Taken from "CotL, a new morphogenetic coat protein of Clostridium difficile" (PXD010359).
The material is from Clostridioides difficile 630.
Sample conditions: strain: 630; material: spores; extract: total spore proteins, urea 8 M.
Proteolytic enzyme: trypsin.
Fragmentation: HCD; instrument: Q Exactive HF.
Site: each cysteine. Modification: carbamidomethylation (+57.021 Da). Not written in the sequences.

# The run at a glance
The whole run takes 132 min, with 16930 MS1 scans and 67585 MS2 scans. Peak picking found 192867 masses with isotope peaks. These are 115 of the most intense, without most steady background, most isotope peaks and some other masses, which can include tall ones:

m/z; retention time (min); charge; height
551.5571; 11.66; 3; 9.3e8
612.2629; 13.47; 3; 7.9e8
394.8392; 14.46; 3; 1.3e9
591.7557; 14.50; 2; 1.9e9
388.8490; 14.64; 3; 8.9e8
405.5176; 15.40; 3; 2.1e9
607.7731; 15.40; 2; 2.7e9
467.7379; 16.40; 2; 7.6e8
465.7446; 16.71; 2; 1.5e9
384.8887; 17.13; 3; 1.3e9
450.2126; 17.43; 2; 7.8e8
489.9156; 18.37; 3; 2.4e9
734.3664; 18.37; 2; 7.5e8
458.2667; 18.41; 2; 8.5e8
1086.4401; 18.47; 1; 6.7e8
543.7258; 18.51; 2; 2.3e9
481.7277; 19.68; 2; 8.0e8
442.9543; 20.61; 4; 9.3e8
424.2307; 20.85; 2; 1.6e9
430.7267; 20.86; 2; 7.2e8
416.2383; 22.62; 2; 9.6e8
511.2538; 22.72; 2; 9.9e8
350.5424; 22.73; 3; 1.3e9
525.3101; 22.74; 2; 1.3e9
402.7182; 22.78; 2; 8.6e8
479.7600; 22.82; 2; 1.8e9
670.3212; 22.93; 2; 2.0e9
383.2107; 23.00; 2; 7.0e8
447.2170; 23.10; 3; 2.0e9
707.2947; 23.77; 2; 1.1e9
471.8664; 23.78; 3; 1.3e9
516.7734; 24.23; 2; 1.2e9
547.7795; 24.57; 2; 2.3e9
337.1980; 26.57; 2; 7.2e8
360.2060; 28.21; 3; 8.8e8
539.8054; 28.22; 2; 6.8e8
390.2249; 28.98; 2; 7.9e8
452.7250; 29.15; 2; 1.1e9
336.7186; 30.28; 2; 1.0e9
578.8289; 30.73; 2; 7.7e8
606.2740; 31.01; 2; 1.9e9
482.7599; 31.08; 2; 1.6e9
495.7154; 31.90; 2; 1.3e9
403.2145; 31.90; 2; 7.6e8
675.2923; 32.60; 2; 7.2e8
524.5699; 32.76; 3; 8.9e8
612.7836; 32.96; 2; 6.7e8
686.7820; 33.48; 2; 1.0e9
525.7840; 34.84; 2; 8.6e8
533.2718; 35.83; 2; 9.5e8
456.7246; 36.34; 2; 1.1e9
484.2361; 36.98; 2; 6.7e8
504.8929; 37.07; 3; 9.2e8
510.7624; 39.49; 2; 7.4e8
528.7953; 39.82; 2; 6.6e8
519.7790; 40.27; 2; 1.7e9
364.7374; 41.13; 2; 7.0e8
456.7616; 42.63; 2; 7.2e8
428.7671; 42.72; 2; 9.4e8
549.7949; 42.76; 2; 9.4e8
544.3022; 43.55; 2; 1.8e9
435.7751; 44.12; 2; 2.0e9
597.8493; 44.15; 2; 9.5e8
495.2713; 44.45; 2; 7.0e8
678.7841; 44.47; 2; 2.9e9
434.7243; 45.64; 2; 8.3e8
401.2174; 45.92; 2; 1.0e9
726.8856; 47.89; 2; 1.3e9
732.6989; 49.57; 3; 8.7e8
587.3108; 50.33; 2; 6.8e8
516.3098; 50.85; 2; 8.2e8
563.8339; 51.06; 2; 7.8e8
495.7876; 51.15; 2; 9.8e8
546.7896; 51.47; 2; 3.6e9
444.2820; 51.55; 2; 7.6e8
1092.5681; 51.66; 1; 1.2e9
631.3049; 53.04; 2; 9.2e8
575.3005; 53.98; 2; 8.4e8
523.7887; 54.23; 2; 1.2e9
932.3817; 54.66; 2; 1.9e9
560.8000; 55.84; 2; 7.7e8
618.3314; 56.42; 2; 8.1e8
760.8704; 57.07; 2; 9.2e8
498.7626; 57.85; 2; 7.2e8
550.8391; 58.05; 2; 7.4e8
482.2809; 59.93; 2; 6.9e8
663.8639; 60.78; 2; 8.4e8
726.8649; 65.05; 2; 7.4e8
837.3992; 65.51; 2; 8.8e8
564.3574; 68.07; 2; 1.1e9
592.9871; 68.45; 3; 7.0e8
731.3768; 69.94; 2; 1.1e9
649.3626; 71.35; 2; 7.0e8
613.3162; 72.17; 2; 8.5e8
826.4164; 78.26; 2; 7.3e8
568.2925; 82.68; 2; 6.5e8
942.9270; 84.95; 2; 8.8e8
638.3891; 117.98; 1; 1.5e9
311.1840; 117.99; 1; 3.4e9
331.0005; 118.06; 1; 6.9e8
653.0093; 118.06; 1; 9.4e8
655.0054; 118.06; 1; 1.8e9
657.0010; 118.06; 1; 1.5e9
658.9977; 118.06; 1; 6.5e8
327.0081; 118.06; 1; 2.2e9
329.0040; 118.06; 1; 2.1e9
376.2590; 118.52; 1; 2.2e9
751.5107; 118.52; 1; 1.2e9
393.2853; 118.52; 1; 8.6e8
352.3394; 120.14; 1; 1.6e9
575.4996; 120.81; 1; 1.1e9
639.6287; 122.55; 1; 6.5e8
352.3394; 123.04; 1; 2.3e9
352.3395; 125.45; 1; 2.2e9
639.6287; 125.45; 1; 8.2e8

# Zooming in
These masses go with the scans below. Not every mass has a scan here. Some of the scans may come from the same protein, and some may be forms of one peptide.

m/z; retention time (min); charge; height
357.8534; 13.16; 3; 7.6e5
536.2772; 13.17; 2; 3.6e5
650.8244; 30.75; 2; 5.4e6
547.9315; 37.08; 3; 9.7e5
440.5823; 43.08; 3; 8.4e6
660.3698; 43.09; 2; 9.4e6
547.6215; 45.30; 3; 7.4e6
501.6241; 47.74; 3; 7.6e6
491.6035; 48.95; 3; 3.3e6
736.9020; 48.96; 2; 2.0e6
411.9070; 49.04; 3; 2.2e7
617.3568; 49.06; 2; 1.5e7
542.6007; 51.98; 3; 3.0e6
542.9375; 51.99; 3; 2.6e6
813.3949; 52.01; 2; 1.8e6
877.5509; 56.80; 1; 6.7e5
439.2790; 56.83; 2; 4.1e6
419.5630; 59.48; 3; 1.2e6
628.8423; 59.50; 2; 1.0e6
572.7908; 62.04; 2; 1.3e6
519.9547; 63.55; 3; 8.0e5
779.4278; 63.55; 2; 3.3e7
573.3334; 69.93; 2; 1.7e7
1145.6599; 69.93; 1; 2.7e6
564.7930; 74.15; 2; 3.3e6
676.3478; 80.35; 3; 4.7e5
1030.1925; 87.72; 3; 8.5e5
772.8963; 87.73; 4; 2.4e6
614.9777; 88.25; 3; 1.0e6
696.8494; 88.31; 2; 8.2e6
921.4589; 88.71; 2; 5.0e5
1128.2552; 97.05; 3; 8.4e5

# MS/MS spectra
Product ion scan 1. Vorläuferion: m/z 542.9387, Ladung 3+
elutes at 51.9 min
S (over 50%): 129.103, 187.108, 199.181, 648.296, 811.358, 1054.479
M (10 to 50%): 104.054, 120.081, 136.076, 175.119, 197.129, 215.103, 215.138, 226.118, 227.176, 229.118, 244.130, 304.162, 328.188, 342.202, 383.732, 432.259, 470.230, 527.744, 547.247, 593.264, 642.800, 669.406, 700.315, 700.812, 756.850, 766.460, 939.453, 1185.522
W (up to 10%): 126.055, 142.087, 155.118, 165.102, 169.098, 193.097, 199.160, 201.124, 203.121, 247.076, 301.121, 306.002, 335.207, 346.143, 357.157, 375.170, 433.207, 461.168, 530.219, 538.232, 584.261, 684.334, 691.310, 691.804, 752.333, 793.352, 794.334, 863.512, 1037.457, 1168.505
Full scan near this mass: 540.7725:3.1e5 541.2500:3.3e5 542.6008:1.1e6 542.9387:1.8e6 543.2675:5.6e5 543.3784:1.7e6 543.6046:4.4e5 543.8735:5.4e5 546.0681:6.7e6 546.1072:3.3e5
Top candidate: ILDVMDKYTNEER selected as M+1
Confidence: fairly high
Protein: Uncharacterized protein (CD630_34570, Q180V4)
What each peak is:
- y1, 175.119
- y2, 304.162
- y3, 433.207
- y4, 547.247
- y5, 648.296
- y6, 811.358
- y7, 939.453
- y7++, 470.230
- y8, 1054.479
- y8++, 527.744
- y9, 1185.522
- y9++, 593.264
- y10++, 642.800
- y11++, 700.315
- y12++, 756.850
- b2, 227.176
- b3, 342.202
- y4-NH3, 530.219
- y6-H2O, 793.352
- y6-NH3, 794.334
- y8-NH3, 1037.457
- y9-NH3, 1168.505
- y9-H2O++, 584.261
- y11-H2O++, 691.310
- y11-NH3++, 691.804
- a2, 199.181
- int. DV-CO, 187.108
- int. LD-CO, 201.124
- int. DV, 215.103
- int. LD, 229.118
- int. DK, 244.130
- int. MD, 247.076
- int. LDV, 328.188
- int. DVM, 346.143
- int. MDK, 375.170
- int. DVMD, 461.168
- int. MDKY, 538.232
- immonium M, 104.054
- immonium Y, 136.076
- y11++ M+1, 700.812

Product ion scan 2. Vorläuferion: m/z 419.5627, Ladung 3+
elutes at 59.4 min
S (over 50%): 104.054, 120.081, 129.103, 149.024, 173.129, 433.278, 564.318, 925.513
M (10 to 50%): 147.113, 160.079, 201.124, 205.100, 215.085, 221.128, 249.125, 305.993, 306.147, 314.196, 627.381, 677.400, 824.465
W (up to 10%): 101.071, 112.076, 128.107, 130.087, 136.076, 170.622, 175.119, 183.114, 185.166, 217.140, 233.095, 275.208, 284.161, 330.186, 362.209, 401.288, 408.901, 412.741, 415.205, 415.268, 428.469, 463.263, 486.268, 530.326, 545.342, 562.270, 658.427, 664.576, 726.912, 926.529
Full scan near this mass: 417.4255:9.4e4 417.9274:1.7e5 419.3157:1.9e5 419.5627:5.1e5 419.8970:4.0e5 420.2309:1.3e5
Top candidate: MTVTFLMGTKK
Confidence: high
Protein: 4-hydroxybutyrate CoA transferase (cat2, Q185L2)
What each peak is:
- y1, 147.113
- y2, 275.208
- y4, 433.278
- y4++, 217.140
- y5, 564.318
- y6, 677.400
- y7, 824.465
- y7++, 412.741
- y8, 925.513
- y8++, 463.263
- b2, 233.095
- y1-H2O, 129.103
- y1-NH3, 130.087
- y4-H2O, 415.268
- b2-H2O, 215.085
- b4-H2O, 415.205
- b5-H2O, 562.270
- a2, 205.100
- int. TFL, 362.209
- immonium M, 104.054
- immonium F, 120.081

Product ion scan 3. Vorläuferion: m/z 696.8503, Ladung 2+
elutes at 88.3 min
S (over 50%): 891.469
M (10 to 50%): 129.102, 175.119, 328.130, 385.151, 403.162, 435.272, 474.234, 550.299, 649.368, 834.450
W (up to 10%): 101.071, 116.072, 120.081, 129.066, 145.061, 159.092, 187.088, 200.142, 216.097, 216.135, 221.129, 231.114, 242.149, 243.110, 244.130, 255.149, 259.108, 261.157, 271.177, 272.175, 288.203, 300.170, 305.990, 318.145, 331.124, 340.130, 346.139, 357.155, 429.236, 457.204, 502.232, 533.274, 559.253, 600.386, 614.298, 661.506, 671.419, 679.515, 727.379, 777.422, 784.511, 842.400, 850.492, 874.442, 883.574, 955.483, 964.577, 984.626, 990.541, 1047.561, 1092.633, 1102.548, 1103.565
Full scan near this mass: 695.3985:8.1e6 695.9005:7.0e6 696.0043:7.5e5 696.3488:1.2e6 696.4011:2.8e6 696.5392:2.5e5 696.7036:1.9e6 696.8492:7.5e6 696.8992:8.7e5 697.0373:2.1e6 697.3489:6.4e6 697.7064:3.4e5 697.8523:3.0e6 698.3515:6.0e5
Top candidate: (-17.03)-QFSGVGGQVDFIR
Confidence: high
Protein: 4-hydroxybutyrate CoA transferase (cat2, Q185L2)
What each peak is:
- y1, 175.119
- y2, 288.203
- y3, 435.272
- y4, 550.299
- y5, 649.368
- y6, 777.422
- y7, 834.450
- y8, 891.469
- y9, 990.541
- y10, 1047.561
- b2, 259.108
- b3, 346.139
- b4, 403.162
- b5, 502.232
- b6, 559.253
- y2-NH3, 271.177
- y4-NH3, 533.274
- y8-NH3, 874.442
- b3-H2O, 328.130
- b4-H2O, 385.151
- a2, 231.114
- a3, 318.145
- a5, 474.234
- int. SG, 145.061
- int. GGQ, 243.110
- int. SGV, 244.130
- immonium Q, 101.071
- immonium F, 120.081

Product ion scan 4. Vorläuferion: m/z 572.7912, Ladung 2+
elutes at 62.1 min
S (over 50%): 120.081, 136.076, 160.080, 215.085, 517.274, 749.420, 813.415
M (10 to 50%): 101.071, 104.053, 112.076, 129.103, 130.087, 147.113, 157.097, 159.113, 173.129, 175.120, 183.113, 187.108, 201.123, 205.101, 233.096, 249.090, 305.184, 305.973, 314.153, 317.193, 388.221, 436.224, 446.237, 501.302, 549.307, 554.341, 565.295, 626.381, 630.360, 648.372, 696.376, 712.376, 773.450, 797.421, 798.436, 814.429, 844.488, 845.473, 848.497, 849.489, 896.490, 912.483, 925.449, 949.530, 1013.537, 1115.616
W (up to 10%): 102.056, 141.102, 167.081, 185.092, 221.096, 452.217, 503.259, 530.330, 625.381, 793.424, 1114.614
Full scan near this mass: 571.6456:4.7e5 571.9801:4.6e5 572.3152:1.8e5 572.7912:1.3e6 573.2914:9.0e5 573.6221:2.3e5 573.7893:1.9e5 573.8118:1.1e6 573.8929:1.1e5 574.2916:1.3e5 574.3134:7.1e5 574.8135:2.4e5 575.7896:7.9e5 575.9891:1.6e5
Against scan 2, the neutral mass is about 112.10 Da lighter. Shared peaks include scan 2's b2 and y1. Moved by the same mass: that scan's y5 to 452.217 (y4 here), y6 to 565.295 (y5 here), y7 to 712.376 (y6 here), y8 to 813.415 (y7 here).
Top candidate: MTVTFLM(+15.99)GTK
Confidence: high
Protein: 4-hydroxybutyrate CoA transferase (cat2, Q185L2)
What each peak is:
- y1, 147.113
- y3, 305.184
- y4, 452.217
- y5, 565.295
- y6, 712.376
- y7, 813.415
- y8, 912.483
- y9, 1013.537
- b2, 233.096
- y1-H2O, 129.103
- y1-NH3, 130.087
- y4-CH4SO, 388.221
- y5-CH4SO, 501.302
- y6-CH4SO, 648.372
- y7-CH4SO, 749.420
- y9-CH4SO, 949.530
- b2-H2O, 215.085
- b3-H2O, 314.153
- a2, 205.101
- immonium M, 104.053
- immonium F, 120.081

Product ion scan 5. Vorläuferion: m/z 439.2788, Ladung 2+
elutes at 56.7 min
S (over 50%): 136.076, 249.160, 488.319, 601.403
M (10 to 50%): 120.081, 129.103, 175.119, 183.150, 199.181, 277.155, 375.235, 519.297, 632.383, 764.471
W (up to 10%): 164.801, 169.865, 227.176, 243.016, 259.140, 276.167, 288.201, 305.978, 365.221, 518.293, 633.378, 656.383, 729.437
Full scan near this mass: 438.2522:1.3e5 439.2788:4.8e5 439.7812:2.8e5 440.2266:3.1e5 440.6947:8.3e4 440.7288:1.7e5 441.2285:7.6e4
Top candidate: IYIIVTR
Confidence: high
Protein: Uncharacterized protein (CD630_34570, Q180V4)
What each peak is:
- y1, 175.119
- y2, 276.167
- y3, 375.235
- y4, 488.319
- y5, 601.403
- y6, 764.471
- b2, 277.155
- a2, 249.160
- int. II-CO, 199.181
- int. II, 227.176
- immonium Y, 136.076

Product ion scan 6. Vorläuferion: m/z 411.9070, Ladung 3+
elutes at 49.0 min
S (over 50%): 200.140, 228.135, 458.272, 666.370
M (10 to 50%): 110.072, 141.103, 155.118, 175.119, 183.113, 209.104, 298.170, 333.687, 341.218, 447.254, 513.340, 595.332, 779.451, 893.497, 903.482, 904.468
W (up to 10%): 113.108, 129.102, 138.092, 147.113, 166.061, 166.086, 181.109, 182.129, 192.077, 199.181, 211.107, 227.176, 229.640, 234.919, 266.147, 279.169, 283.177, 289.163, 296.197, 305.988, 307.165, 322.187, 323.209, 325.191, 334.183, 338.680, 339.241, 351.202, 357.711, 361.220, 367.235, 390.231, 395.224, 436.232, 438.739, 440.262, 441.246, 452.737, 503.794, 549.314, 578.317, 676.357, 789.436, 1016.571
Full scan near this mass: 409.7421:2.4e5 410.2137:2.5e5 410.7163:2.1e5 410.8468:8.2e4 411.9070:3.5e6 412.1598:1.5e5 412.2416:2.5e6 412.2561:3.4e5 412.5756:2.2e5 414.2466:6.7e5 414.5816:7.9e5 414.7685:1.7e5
Top candidate: NLINIAHPSVR
Confidence: high
Protein: 4-hydroxybutyrate CoA transferase (cat2, Q185L2)
What each peak is:
- y1, 175.119
- y3, 361.220
- y4, 458.272
- y4++, 229.640
- y5, 595.332
- y5++, 298.170
- y6, 666.370
- y6++, 333.687
- y7, 779.451
- y7++, 390.231
- y8, 893.497
- y8++, 447.254
- y9++, 503.794
- b2, 228.135
- b3, 341.218
- y4-H2O, 440.262
- y4-NH3, 441.246
- y5-H2O++, 289.163
- y8-NH3++, 438.739
- b2-NH3, 211.107
- b3-H2O, 323.209
- a2, 200.140
- int. AH-CO, 181.109
- int. LI-CO, 199.181
- int. AH, 209.104
- int. LI, 227.176
- int. IAH, 322.187
- int. NIAH, 436.232
- immonium H, 110.072

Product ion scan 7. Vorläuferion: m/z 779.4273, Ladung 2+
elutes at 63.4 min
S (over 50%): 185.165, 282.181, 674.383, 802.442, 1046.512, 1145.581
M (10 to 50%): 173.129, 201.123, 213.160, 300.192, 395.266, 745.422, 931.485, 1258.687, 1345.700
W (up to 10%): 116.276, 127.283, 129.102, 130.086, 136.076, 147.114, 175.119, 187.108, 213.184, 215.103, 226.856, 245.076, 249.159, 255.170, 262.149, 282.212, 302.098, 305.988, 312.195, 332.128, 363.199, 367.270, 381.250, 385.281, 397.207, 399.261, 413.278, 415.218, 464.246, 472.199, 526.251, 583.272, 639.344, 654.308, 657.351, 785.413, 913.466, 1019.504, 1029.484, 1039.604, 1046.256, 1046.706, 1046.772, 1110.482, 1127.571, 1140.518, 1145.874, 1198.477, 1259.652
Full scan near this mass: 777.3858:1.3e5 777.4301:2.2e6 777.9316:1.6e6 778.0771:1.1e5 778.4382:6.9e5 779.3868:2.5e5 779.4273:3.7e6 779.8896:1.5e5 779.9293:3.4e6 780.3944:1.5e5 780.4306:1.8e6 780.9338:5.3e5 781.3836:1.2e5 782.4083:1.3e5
Top candidate: IVSIVDEGAPITTSR
Confidence: high
Protein: 4-hydroxybutyrate CoA transferase (cat2, Q185L2)
What each peak is:
- y1, 175.119
- y2, 262.149
- y3, 363.199
- y4, 464.246
- y6, 674.383
- y7, 745.422
- y8, 802.442
- y9, 931.485
- y10, 1046.512
- y11, 1145.581
- y13, 1345.700
- b2, 213.160
- b3, 300.192
- b4, 413.278
- y6-NH3, 657.351
- y8-NH3, 785.413
- y9-H2O, 913.466
- y10-NH3, 1029.484
- y11-H2O, 1127.571
- b3-H2O, 282.181
- b4-H2O, 395.266
- a2, 185.165
- a4, 385.281
- int. SI-CO, 173.129
- int. VS, 187.108
- int. SI, 201.123
- int. VD, 215.103
- int. DE, 245.076
- int. DEG, 302.098
- int. VSIV, 399.261
- int. SIVD, 415.218

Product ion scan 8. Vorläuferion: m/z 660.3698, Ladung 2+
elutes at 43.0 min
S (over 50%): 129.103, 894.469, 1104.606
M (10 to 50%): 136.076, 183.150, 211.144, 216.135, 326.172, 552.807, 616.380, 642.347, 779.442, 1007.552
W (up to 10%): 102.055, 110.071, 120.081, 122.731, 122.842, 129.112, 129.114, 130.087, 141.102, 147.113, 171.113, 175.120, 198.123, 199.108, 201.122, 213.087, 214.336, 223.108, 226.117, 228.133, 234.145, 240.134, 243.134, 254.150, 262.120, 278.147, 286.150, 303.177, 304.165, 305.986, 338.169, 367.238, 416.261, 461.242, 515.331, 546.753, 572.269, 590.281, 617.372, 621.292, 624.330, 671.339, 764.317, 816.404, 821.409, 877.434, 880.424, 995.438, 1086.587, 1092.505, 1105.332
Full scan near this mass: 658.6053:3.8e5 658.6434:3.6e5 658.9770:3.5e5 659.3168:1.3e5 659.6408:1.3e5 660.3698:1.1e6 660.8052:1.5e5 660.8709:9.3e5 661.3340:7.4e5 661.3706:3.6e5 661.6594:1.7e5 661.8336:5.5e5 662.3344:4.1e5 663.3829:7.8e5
Top candidate: SKPIDYTVLQR
Confidence: high
Protein: Uncharacterized protein (CD630_34570, Q180V4)
What each peak is:
- y1, 175.120
- y2, 303.177
- y3, 416.261
- y4, 515.331
- y5, 616.380
- y6, 779.442
- y7, 894.469
- y8, 1007.552
- y9, 1104.606
- y9++, 552.807
- b2, 216.135
- y2-NH3, 286.150
- y7-NH3, 877.434
- y9-H2O, 1086.587
- b2-H2O, 198.123
- b2-NH3, 199.108
- int. PI-CO, 183.150
- int. TV, 201.122
- int. PI, 211.144
- int. PID, 326.172
- int. PIDYT, 590.281
- immonium R, 129.114
- immonium Y, 136.076

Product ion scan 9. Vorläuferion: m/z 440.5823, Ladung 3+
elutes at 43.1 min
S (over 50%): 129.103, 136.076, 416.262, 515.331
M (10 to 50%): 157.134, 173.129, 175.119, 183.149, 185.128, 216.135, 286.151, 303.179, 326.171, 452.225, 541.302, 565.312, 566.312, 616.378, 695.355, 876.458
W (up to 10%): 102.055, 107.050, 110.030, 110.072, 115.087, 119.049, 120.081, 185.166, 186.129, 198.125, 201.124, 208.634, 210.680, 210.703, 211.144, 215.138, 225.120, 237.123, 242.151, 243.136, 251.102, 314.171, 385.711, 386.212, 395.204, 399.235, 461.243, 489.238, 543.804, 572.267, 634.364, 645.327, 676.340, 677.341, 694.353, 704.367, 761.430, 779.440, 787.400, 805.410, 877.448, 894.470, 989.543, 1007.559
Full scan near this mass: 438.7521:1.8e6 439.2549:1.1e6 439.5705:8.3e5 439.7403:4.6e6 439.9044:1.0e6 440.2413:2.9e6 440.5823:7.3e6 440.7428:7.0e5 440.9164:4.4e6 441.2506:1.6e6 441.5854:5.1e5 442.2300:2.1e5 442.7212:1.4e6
Same neutral mass as scan 8, at another charge and at about the same time. Shared peaks include that scan's y1, y2, y3, y4, y5, y6, y7 and y8.
Top candidate: SKPIDYTVLQR
Confidence: high
Protein: Uncharacterized protein (CD630_34570, Q180V4)
What each peak is:
- y1, 175.119
- y2, 303.179
- y3, 416.262
- y3++, 208.634
- y4, 515.331
- y5, 616.378
- y6, 779.440
- y7, 894.470
- y8, 1007.559
- b2, 216.135
- b5, 541.302
- b6, 704.367
- b7, 805.410
- y2-NH3, 286.151
- y3-NH3, 399.235
- y6-H2O, 761.430
- y7-H2O, 876.458
- y7-NH3, 877.448
- y8-H2O, 989.543
- y9-H2O++, 543.804
- b2-H2O, 198.125
- b7-H2O, 787.400
- int. TV-CO, 173.129
- int. PI-CO, 183.149
- int. TV, 201.124
- int. PI, 211.144
- int. LQ, 242.151
- int. PID, 326.171
- int. PIDY, 489.238
- immonium Y, 136.076
Probable co-eluting peptide: ALELGGYR (2+, m/z 439.74): b2 185.128, b3 314.171, y3 395.204, y4 452.225, y5 565.312, y6 694.353

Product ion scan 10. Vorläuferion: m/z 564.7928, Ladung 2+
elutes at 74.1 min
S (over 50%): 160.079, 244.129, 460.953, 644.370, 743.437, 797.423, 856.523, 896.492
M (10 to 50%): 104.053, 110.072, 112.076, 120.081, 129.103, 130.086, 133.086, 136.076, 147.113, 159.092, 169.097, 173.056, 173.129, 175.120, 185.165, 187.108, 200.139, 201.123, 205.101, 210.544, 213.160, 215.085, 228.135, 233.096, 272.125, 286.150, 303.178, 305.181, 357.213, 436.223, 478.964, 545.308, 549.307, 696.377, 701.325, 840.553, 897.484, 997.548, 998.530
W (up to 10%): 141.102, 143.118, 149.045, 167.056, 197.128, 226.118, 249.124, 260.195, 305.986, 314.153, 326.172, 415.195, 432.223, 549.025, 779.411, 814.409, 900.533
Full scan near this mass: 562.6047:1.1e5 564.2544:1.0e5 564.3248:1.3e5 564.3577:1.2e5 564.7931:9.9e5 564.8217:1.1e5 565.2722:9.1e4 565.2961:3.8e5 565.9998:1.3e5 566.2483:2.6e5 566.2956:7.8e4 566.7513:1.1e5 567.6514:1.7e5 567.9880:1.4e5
Relative to scan 4, the neutral mass is about 16.00 Da lighter. Recurring here: that scan's b2, y1 and y3. Shifted by that mass: scan 4's y4 to 436.223, y5 to 549.307, y6 to 696.377, y7 to 797.423, y8 to 896.492.
Top candidate: MTVTFLMGTK
Confidence: high
Protein: 4-hydroxybutyrate CoA transferase (cat2, Q185L2)
What each peak is:
- y1, 147.113
- y3, 305.181
- y4, 436.223
- y5, 549.307
- y6, 696.377
- y7, 797.423
- y8, 896.492
- y9, 997.548
- b2, 233.096
- y1-H2O, 129.103
- y1-NH3, 130.086
- y7-H2O, 779.411
- b2-H2O, 215.085
- b3-H2O, 314.153
- a2, 205.101
- immonium M, 104.053
- immonium F, 120.081

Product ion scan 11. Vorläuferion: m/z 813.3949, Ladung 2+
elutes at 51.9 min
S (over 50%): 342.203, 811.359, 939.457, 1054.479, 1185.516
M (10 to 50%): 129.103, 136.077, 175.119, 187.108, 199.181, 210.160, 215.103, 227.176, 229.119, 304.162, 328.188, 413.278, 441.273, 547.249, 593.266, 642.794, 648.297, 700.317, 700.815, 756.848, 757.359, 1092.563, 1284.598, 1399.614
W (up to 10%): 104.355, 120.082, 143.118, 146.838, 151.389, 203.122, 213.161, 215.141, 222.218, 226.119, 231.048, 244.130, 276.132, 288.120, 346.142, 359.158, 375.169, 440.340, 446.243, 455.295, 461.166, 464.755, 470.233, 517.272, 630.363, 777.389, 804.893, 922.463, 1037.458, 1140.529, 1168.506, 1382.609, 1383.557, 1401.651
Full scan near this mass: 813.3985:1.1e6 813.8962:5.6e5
Top candidate: ILDVMDKYTNEER
Confidence: high
Protein: Uncharacterized protein (CD630_34570, Q180V4)
What each peak is:
- y1, 175.119
- y2, 304.162
- y4, 547.249
- y5, 648.297
- y6, 811.359
- y7, 939.457
- y7++, 470.233
- y8, 1054.479
- y9, 1185.516
- y9++, 593.266
- y10, 1284.598
- y10++, 642.794
- y11, 1399.614
- y11++, 700.317
- y12++, 756.848
- b2, 227.176
- b3, 342.203
- b4, 441.273
- y8-NH3, 1037.458
- y9-NH3, 1168.506
- y11-NH3, 1382.609
- a2, 199.181
- a4, 413.278
- p-NH3++, 804.893
- int. DV-CO, 187.108
- int. DV, 215.103
- int. LD, 229.119
- int. DK, 244.130
- int. LDV, 328.188
- int. DVM, 346.142
- int. MDK, 375.169
- immonium Y, 136.077
- y11++ M+1, 700.815

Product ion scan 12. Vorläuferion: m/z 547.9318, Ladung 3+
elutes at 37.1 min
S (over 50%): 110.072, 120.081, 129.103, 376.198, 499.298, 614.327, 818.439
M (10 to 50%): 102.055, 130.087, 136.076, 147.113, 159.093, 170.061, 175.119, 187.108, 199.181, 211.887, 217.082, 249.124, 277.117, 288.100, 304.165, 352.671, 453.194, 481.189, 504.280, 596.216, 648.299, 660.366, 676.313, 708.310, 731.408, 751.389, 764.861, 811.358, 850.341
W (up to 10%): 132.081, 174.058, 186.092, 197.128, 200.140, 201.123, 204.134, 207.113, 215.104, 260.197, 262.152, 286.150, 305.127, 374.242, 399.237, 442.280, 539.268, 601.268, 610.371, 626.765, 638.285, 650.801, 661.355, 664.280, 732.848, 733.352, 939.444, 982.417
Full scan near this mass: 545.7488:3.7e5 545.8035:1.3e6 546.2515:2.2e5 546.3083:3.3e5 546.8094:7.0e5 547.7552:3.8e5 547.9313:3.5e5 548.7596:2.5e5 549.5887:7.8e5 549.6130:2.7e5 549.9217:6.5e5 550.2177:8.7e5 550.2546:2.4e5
Against scan 11, the neutral mass is about 16.00 Da heavier. Shared peaks include that scan's y1, y2, y5, y6 and y7. Shifted by that mass, divided by the ion's charge: scan 11's y9++ to 601.268, y10++ to 650.801, y11++ to 708.310, y12++ to 764.861.
Top candidate: ILDVM(+15.99)DKYTNEER
Confidence: high
Protein: Uncharacterized protein (CD630_34570, Q180V4)
What each peak is:
- y1, 175.119
- y2, 304.165
- y5, 648.299
- y6, 811.358
- y7, 939.444
- y9++, 601.268
- y10++, 650.801
- y11++, 708.310
- y12++, 764.861
- y2-H2O, 286.150
- y11-CH4SO++, 676.313
- b9-H2O++, 539.268
- a2, 199.181
- immonium E, 102.055
- immonium Y, 136.076

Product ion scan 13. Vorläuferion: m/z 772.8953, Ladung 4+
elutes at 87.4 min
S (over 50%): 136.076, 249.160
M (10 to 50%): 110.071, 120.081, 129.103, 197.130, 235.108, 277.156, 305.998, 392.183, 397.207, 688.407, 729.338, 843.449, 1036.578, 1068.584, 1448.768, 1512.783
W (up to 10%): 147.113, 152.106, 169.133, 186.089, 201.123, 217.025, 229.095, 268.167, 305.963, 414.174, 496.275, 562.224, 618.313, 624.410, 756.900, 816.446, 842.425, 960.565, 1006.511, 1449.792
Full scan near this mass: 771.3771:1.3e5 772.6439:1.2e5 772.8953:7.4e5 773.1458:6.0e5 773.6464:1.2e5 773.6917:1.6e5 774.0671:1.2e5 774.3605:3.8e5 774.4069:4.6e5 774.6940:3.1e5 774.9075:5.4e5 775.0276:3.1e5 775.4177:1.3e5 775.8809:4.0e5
Top candidate: LYDFANNNPAVEVKPVDYVNHPAIIM(+15.99)K selected as M+1
Confidence: low
Protein: 4-hydroxybutyrate CoA transferase (cat2, Q185L2), if the peptide is right
What each peak is:
- y1, 147.113
- y6, 688.407
- y13, 1512.783
- y13++, 756.900
- y19++, 1068.584
- b2, 277.156
- b3, 392.183
- y1-H2O, 129.103
- y6-CH4SO, 624.410
- y19-CH4SO++, 1036.578
- a2, 249.160
- int. PV-CO, 169.133
- int. AN, 186.089
- int. PV, 197.130
- int. NN, 229.095
- int. PAV, 268.167
- int. PAVE, 397.207
- int. ANNN, 414.174
- int. PAVEV, 496.275
- immonium H, 110.071
- immonium F, 120.081
- immonium Y, 136.076

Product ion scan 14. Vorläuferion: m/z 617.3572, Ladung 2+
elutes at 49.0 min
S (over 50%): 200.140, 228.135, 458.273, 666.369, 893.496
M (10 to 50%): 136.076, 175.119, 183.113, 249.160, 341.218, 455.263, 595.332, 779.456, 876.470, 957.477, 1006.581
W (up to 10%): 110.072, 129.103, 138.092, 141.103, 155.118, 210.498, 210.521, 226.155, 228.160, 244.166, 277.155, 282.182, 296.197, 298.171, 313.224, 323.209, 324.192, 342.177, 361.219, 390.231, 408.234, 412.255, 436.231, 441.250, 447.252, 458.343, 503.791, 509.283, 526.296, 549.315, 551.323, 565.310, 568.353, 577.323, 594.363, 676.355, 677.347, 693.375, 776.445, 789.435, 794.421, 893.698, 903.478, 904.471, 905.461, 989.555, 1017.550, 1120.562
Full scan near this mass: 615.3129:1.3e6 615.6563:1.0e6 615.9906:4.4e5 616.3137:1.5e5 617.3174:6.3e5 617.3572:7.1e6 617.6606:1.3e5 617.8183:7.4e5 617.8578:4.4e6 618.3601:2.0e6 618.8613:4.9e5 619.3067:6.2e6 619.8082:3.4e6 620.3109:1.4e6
Same neutral mass as scan 6, in a different charge state and at about the same time. Recurring here: scan 6's y5, y5++, y6, y7, y7++, y8, y8++ and y9++.
Top candidate: NLINIAHPSVR
Confidence: high
Protein: 4-hydroxybutyrate CoA transferase (cat2, Q185L2)
What each peak is:
- y1, 175.119
- y3, 361.219
- y4, 458.273
- y5, 595.332
- y5++, 298.171
- y6, 666.369
- y7, 779.456
- y7++, 390.231
- y8, 893.496
- y8++, 447.252
- y9, 1006.581
- y9++, 503.791
- b2, 228.135
- b3, 341.218
- b4, 455.263
- b7, 776.445
- y4-NH3, 441.250
- y5-H2O, 577.323
- y8-NH3, 876.470
- y9-NH3, 989.555
- b3-H2O, 323.209
- b3-NH3, 324.192
- b5-NH3, 551.323
- a2, 200.140
- a3, 313.224
- int. INIA, 412.255
- int. NIAH, 436.231
- immonium H, 110.072

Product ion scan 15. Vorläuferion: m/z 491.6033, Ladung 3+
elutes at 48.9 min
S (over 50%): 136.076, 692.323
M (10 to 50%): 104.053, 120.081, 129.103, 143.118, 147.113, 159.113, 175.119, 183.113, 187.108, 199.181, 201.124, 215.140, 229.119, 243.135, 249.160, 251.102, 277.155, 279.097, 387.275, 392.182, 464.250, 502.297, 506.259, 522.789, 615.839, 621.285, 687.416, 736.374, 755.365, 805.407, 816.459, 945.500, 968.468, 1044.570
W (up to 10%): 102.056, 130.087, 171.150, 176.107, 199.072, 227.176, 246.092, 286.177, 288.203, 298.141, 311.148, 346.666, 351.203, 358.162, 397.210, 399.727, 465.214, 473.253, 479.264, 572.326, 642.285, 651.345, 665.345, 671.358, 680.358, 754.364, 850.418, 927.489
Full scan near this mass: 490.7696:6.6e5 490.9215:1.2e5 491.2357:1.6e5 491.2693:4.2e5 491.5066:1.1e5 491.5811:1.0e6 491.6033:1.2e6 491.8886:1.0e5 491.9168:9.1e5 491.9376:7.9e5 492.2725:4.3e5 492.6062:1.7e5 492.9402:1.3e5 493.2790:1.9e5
Top candidate: IESVVEEGKDVLR
Confidence: high
Protein: Uncharacterized protein (CD630_34570, Q180V4)
What each peak is:
- y1, 175.119
- y2, 288.203
- y3, 387.275
- y4, 502.297
- y6, 687.416
- y7, 816.459
- y8, 945.500
- y8++, 473.253
- y9, 1044.570
- y9++, 522.789
- y10++, 572.326
- y11++, 615.839
- y12++, 680.358
- b2, 243.135
- y7-H2O++, 399.727
- y8-H2O, 927.489
- y8-H2O++, 464.250
- y12-H2O++, 671.358
- a2, 215.140
- int. SVV, 286.177
- int. VEE, 358.162
- immonium E, 102.056
Probable co-eluting peptide: MNAWQGFK (2+, m/z 491.23): y1 147.113, b2 246.092, y3 351.203, y4 479.264, y5 665.345, y6 736.374, y7 850.418

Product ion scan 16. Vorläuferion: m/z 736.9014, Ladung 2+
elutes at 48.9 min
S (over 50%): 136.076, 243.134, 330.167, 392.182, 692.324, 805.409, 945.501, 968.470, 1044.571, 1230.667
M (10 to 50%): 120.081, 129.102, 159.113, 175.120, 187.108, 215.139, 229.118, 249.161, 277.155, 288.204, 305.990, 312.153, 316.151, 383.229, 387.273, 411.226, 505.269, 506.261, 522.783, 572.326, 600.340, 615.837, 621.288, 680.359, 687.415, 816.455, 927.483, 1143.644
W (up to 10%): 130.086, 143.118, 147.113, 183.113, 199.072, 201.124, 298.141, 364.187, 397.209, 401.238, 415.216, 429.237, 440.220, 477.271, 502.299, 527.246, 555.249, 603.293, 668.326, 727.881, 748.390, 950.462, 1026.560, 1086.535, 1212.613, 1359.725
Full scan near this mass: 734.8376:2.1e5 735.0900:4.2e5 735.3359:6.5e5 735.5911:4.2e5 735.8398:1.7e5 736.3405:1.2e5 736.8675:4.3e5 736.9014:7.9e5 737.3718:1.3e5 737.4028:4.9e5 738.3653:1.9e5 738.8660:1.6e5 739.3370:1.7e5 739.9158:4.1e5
Same neutral mass as scan 15, in a different charge state and at about the same time. The peaks in common include scan 15's y6, y7, y8, y9, y9++, y10++, y11++ and y12++.
Top candidate: IESVVEEGKDVLR
Confidence: high
Protein: Uncharacterized protein (CD630_34570, Q180V4)
What each peak is:
- y1, 175.120
- y2, 288.204
- y3, 387.273
- y4, 502.299
- y6, 687.415
- y7, 816.455
- y8, 945.501
- y9, 1044.571
- y9++, 522.783
- y10, 1143.644
- y10++, 572.326
- y11, 1230.667
- y11++, 615.837
- y12, 1359.725
- y12++, 680.359
- b2, 243.134
- b3, 330.167
- b4, 429.237
- b10, 1086.535
- y8-H2O, 927.483
- y9-H2O, 1026.560
- b3-H2O, 312.153
- b4-H2O, 411.226
- a2, 215.139
- a4, 401.238
- int. SV-CO, 159.113
- int. SV, 187.108
- int. ESV-H2O, 298.141
- int. ESV, 316.151
- int. ESVV, 415.216
Probable co-eluting peptide: LDYLYIADGHHR (2+, m/z 736.87): b2 229.118, b3 392.182, b4 505.269, y4 506.261, y5 621.288, b5 668.326, y6 692.324, y7 805.409, y8 968.470

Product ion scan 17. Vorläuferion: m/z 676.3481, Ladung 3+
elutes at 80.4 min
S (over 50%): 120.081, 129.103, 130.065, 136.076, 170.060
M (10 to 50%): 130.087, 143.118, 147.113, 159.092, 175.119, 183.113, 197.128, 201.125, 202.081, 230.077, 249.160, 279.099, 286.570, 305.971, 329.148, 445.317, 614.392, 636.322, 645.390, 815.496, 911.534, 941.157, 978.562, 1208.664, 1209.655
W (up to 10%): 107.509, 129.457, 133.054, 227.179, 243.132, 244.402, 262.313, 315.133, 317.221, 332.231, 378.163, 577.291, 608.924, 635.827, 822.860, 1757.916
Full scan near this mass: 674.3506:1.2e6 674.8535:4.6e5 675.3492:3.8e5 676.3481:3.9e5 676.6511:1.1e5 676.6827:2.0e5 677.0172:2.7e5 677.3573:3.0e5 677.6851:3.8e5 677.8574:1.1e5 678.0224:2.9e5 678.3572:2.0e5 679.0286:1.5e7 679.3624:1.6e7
Top candidate: NDVDYIVTEYGIAELKGK
Confidence: high
Protein: 4-hydroxybutyrate CoA transferase (cat2, Q185L2)
What each peak is:
- y1, 147.113
- y3, 332.231
- y4, 445.317
- y6, 645.390
- y8, 815.496
- y9, 978.562
- y11, 1208.664
- b2, 230.077
- b3, 329.148
- y1-H2O, 129.103
- y1-NH3, 130.087
- a2, 202.081
- immonium Y, 136.076

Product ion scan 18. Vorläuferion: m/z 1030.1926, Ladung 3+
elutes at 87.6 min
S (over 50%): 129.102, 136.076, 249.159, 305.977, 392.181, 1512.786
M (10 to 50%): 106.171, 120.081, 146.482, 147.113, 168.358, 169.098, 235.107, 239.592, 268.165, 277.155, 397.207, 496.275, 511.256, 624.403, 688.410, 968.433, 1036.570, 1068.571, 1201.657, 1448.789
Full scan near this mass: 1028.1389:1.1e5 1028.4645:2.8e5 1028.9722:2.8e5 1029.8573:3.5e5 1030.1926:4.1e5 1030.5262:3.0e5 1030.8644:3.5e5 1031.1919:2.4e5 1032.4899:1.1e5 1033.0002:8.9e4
Top candidate: LYDFANNNPAVEVKPVDYVNHPAIIM(+15.99)K selected as M+1
Confidence: fairly high
Protein: 4-hydroxybutyrate CoA transferase (cat2, Q185L2)
What each peak is:
- y1, 147.113
- y6, 688.410
- y13, 1512.786
- y19++, 1068.571
- b2, 277.155
- b3, 392.181
- y1-H2O, 129.102
- y13-CH4SO, 1448.789
- a2, 249.159
- int. PA, 169.098
- int. PAV, 268.165
- int. PAVE, 397.207
- int. PAVEV, 496.275
- immonium F, 120.081
- immonium Y, 136.076

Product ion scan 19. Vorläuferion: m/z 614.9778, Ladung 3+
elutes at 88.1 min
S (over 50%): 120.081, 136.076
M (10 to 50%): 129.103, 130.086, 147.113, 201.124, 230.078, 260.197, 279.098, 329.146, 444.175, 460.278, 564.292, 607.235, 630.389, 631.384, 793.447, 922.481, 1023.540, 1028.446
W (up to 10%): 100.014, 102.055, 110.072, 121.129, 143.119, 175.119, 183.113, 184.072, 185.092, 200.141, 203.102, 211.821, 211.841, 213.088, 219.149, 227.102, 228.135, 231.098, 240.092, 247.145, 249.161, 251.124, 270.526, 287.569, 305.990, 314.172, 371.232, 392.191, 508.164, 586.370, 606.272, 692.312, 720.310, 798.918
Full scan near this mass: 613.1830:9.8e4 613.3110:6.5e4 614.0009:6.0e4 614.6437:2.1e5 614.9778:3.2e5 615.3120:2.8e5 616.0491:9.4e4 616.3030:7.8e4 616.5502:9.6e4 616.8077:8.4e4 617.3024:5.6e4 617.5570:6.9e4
Top candidate: NDVDYIVTEYGIAELK selected as M+1
Confidence: high
Protein: 4-hydroxybutyrate CoA transferase (cat2, Q185L2)
What each peak is:
- y1, 147.113
- y2, 260.197
- y4, 460.278
- y6, 630.389
- y7, 793.447
- y8, 922.481
- y9, 1023.540
- b2, 230.078
- b3, 329.146
- b4, 444.175
- b5, 607.235
- b6, 720.310
- y1-H2O, 129.103
- y1-NH3, 130.086
- y3-H2O, 371.232
- int. VT-H2O, 183.113
- int. VT, 201.124
- int. TE-CO, 203.102
- int. TE-H2O, 213.088
- int. TE, 231.098
- int. DY, 279.098
- int. IAE, 314.172
- immonium E, 102.055
- immonium Y, 136.076

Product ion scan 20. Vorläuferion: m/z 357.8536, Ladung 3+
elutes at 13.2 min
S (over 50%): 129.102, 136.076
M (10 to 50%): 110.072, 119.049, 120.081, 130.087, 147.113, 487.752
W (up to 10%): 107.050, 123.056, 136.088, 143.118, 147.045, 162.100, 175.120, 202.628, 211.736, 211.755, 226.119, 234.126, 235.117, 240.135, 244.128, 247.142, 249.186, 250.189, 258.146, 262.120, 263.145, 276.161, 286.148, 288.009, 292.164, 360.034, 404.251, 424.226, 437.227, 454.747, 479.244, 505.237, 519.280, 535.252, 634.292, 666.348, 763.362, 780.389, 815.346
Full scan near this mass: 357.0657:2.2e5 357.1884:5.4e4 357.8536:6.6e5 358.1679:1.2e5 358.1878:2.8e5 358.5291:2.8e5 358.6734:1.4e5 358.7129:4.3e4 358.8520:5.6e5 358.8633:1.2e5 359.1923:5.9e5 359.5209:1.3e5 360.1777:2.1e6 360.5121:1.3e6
Top candidate: YKNFDKEK
Confidence: high
Protein: 4-hydroxybutyrate CoA transferase (cat2, Q185L2)
What each peak is:
- y1, 147.113
- y3, 404.251
- y3++, 202.628
- y4, 519.280
- y5, 666.348
- y6, 780.389
- y7++, 454.747
- b2, 292.164
- y1-H2O, 129.102
- y1-NH3, 130.087
- y2-H2O, 258.146
- y6-NH3, 763.362
- int. NF-CO, 234.126
- int. DK, 244.128
- int. NF, 262.120
- immonium F, 120.081
- immonium Y, 136.076

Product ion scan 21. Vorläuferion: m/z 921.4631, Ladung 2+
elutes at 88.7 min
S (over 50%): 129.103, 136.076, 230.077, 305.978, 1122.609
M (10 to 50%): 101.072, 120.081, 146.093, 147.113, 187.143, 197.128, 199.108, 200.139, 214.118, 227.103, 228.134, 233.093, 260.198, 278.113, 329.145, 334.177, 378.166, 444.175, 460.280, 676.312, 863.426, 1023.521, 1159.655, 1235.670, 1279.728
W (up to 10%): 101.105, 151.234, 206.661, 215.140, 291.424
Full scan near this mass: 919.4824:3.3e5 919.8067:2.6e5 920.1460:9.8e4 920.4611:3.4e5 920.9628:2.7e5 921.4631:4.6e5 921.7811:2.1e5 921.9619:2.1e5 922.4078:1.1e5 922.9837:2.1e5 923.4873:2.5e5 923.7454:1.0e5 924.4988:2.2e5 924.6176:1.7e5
Relative to scan 17, the neutral mass is about 185.11 Da lighter. The peaks in common include that scan's b2, b3 and y1. Moved by the same mass: scan 17's y4 to 260.198 (y2 here), y6 to 460.280 (y4 here).
Top candidate: NDVDYIVTEYGIAELK
Confidence: high
Protein: 4-hydroxybutyrate CoA transferase (cat2, Q185L2)
What each peak is:
- y1, 147.113
- y2, 260.198
- y4, 460.280
- y9, 1023.521
- y10, 1122.609
- y11, 1235.670
- b2, 230.077
- b3, 329.145
- b4, 444.175
- y1-H2O, 129.103
- int. YGI, 334.177
- int. VDY, 378.166
- immonium Y, 136.076

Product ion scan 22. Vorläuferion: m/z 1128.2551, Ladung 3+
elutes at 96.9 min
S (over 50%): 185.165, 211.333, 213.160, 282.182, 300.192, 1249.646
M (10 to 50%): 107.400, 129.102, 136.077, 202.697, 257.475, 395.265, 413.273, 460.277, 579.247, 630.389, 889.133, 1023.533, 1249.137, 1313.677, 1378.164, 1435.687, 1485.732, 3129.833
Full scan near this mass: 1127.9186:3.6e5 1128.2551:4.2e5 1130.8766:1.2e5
Top candidate: IVSIVDEGAPITTSRN(+0.98)DVDYIVTEYGIAELK selected as M+1
Confidence: medium
Runners-up: IVSIVDEGAPITTSRNDVDYIVTEYGIAELK selected as M+2 (very low)
The 1 Da shift has two readings: isotope or deamidation.
Protein: 4-hydroxybutyrate CoA transferase (cat2, Q185L2)
What each peak is, assuming the first:
- y4, 460.277
- y6, 630.389
- y9, 1023.533
- y22++, 1249.646
- y24++, 1313.677
- y25++, 1378.164
- y26++, 1435.687
- b2, 213.160
- b3, 300.192
- b4, 413.273
- y1-H2O, 129.102
- b3-H2O, 282.182
- b4-H2O, 395.265
- a2, 185.165
- immonium Y, 136.077

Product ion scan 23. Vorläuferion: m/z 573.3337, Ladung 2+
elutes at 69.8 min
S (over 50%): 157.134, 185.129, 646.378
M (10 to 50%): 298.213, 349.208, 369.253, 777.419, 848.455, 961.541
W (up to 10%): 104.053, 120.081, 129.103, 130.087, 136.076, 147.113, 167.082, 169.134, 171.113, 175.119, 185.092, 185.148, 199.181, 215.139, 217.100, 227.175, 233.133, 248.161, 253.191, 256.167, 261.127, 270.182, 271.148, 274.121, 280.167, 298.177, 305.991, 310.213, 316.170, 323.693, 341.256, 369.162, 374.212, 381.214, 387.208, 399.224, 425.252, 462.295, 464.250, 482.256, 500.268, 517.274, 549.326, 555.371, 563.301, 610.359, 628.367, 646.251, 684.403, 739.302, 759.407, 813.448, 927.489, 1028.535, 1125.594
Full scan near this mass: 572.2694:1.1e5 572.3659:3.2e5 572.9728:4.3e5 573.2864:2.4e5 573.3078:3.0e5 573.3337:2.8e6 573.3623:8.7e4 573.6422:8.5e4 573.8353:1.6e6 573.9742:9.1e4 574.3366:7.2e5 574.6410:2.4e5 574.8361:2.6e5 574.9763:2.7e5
Top candidate: AIIAMPSITTK
Confidence: high
Protein: 4-hydroxybutyrate CoA transferase (cat2, Q185L2)
What each peak is:
- y1, 147.113
- y2, 248.161
- y3, 349.208
- y4, 462.295
- y5, 549.326
- y6, 646.378
- y6++, 323.693
- y7, 777.419
- y8, 848.455
- y9, 961.541
- b2, 185.129
- b3, 298.213
- b4, 369.253
- y1-H2O, 129.103
- y1-NH3, 130.087
- y6-H2O, 628.367
- y7-H2O, 759.407
- a2, 157.134
- a4, 341.256
- int. PS-H2O, 167.082
- int. PS, 185.092
- int. II-CO, 199.181
- int. IT, 215.139
- int. II, 227.175
- int. PSI-H2O, 280.167
- int. PSI, 298.177
- int. IAM, 316.170
- int. PSIT, 399.224
- immonium M, 104.053

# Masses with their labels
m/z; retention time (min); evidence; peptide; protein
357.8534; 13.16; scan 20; YKNFDKEK; cat2
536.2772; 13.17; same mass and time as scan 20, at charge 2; YKNFDKEK; cat2
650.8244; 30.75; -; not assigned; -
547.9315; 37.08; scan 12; ILDVM(+15.99)DKYTNEER; Uncharacterized protein (Q180V4)
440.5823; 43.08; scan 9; SKPIDYTVLQR; Uncharacterized protein (Q180V4)
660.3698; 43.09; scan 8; SKPIDYTVLQR; Uncharacterized protein (Q180V4)
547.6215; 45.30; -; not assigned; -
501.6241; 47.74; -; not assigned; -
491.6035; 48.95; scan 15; IESVVEEGKDVLR; Uncharacterized protein (Q180V4)
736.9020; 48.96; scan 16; IESVVEEGKDVLR; Uncharacterized protein (Q180V4)
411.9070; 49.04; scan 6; NLINIAHPSVR; cat2
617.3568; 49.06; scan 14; NLINIAHPSVR; cat2
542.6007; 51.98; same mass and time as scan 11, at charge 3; ILDVMDKYTNEER; Uncharacterized protein (Q180V4)
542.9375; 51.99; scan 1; ILDVMDKYTNEER selected as M+1; Uncharacterized protein (Q180V4)
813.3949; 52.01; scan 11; ILDVMDKYTNEER; Uncharacterized protein (Q180V4)
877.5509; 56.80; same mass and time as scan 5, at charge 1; IYIIVTR; Uncharacterized protein (Q180V4)
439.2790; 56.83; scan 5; IYIIVTR; Uncharacterized protein (Q180V4)
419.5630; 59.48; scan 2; MTVTFLMGTKK; cat2
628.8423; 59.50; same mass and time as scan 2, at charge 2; MTVTFLMGTKK; cat2
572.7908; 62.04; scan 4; MTVTFLM(+15.99)GTK; cat2
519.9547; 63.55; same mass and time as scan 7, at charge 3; IVSIVDEGAPITTSR; cat2
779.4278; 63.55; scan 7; IVSIVDEGAPITTSR; cat2
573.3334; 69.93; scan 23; AIIAMPSITTK; cat2
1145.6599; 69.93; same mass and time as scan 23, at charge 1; AIIAMPSITTK; cat2
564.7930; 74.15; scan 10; MTVTFLMGTK; cat2
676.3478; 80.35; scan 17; NDVDYIVTEYGIAELKGK; cat2
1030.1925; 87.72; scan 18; LYDFANNNPAVEVKPVDYVNHPAIIM(+15.99)K selected as M+1; cat2
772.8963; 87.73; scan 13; LYDFANNNPAVEVKPVDYVNHPAIIM(+15.99)K selected as M+1 (uncertain); cat2, if the peptide is right
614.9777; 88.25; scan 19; NDVDYIVTEYGIAELK selected as M+1; cat2
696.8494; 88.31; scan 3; (-17.03)-QFSGVGGQVDFIR; cat2
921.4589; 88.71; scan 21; NDVDYIVTEYGIAELK; cat2
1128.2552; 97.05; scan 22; IVSIVDEGAPITTSRN(+0.98)DVDYIVTEYGIAELK selected as M+1 (uncertain); cat2

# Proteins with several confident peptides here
- Scans 1, 5, 8, 9, 11, 12, 15 and 16: 4 peptides of Uncharacterized protein (CD630_34570, Q180V4). These scans cover residues 35-45, 52-64, 74-80 and 92-104 of its 138 residues.
- Scans 2, 3, 4, 6, 7, 10, 14, 17, 18, 19, 20, 21, 22 and 23: 11 peptides of 4-hydroxybutyrate CoA transferase (cat2, Q185L2). These scans cover residues 256-301, 329-341, 351-361, 370-402 and 410-420 of its 435 residues. Scan 13 may belong here too.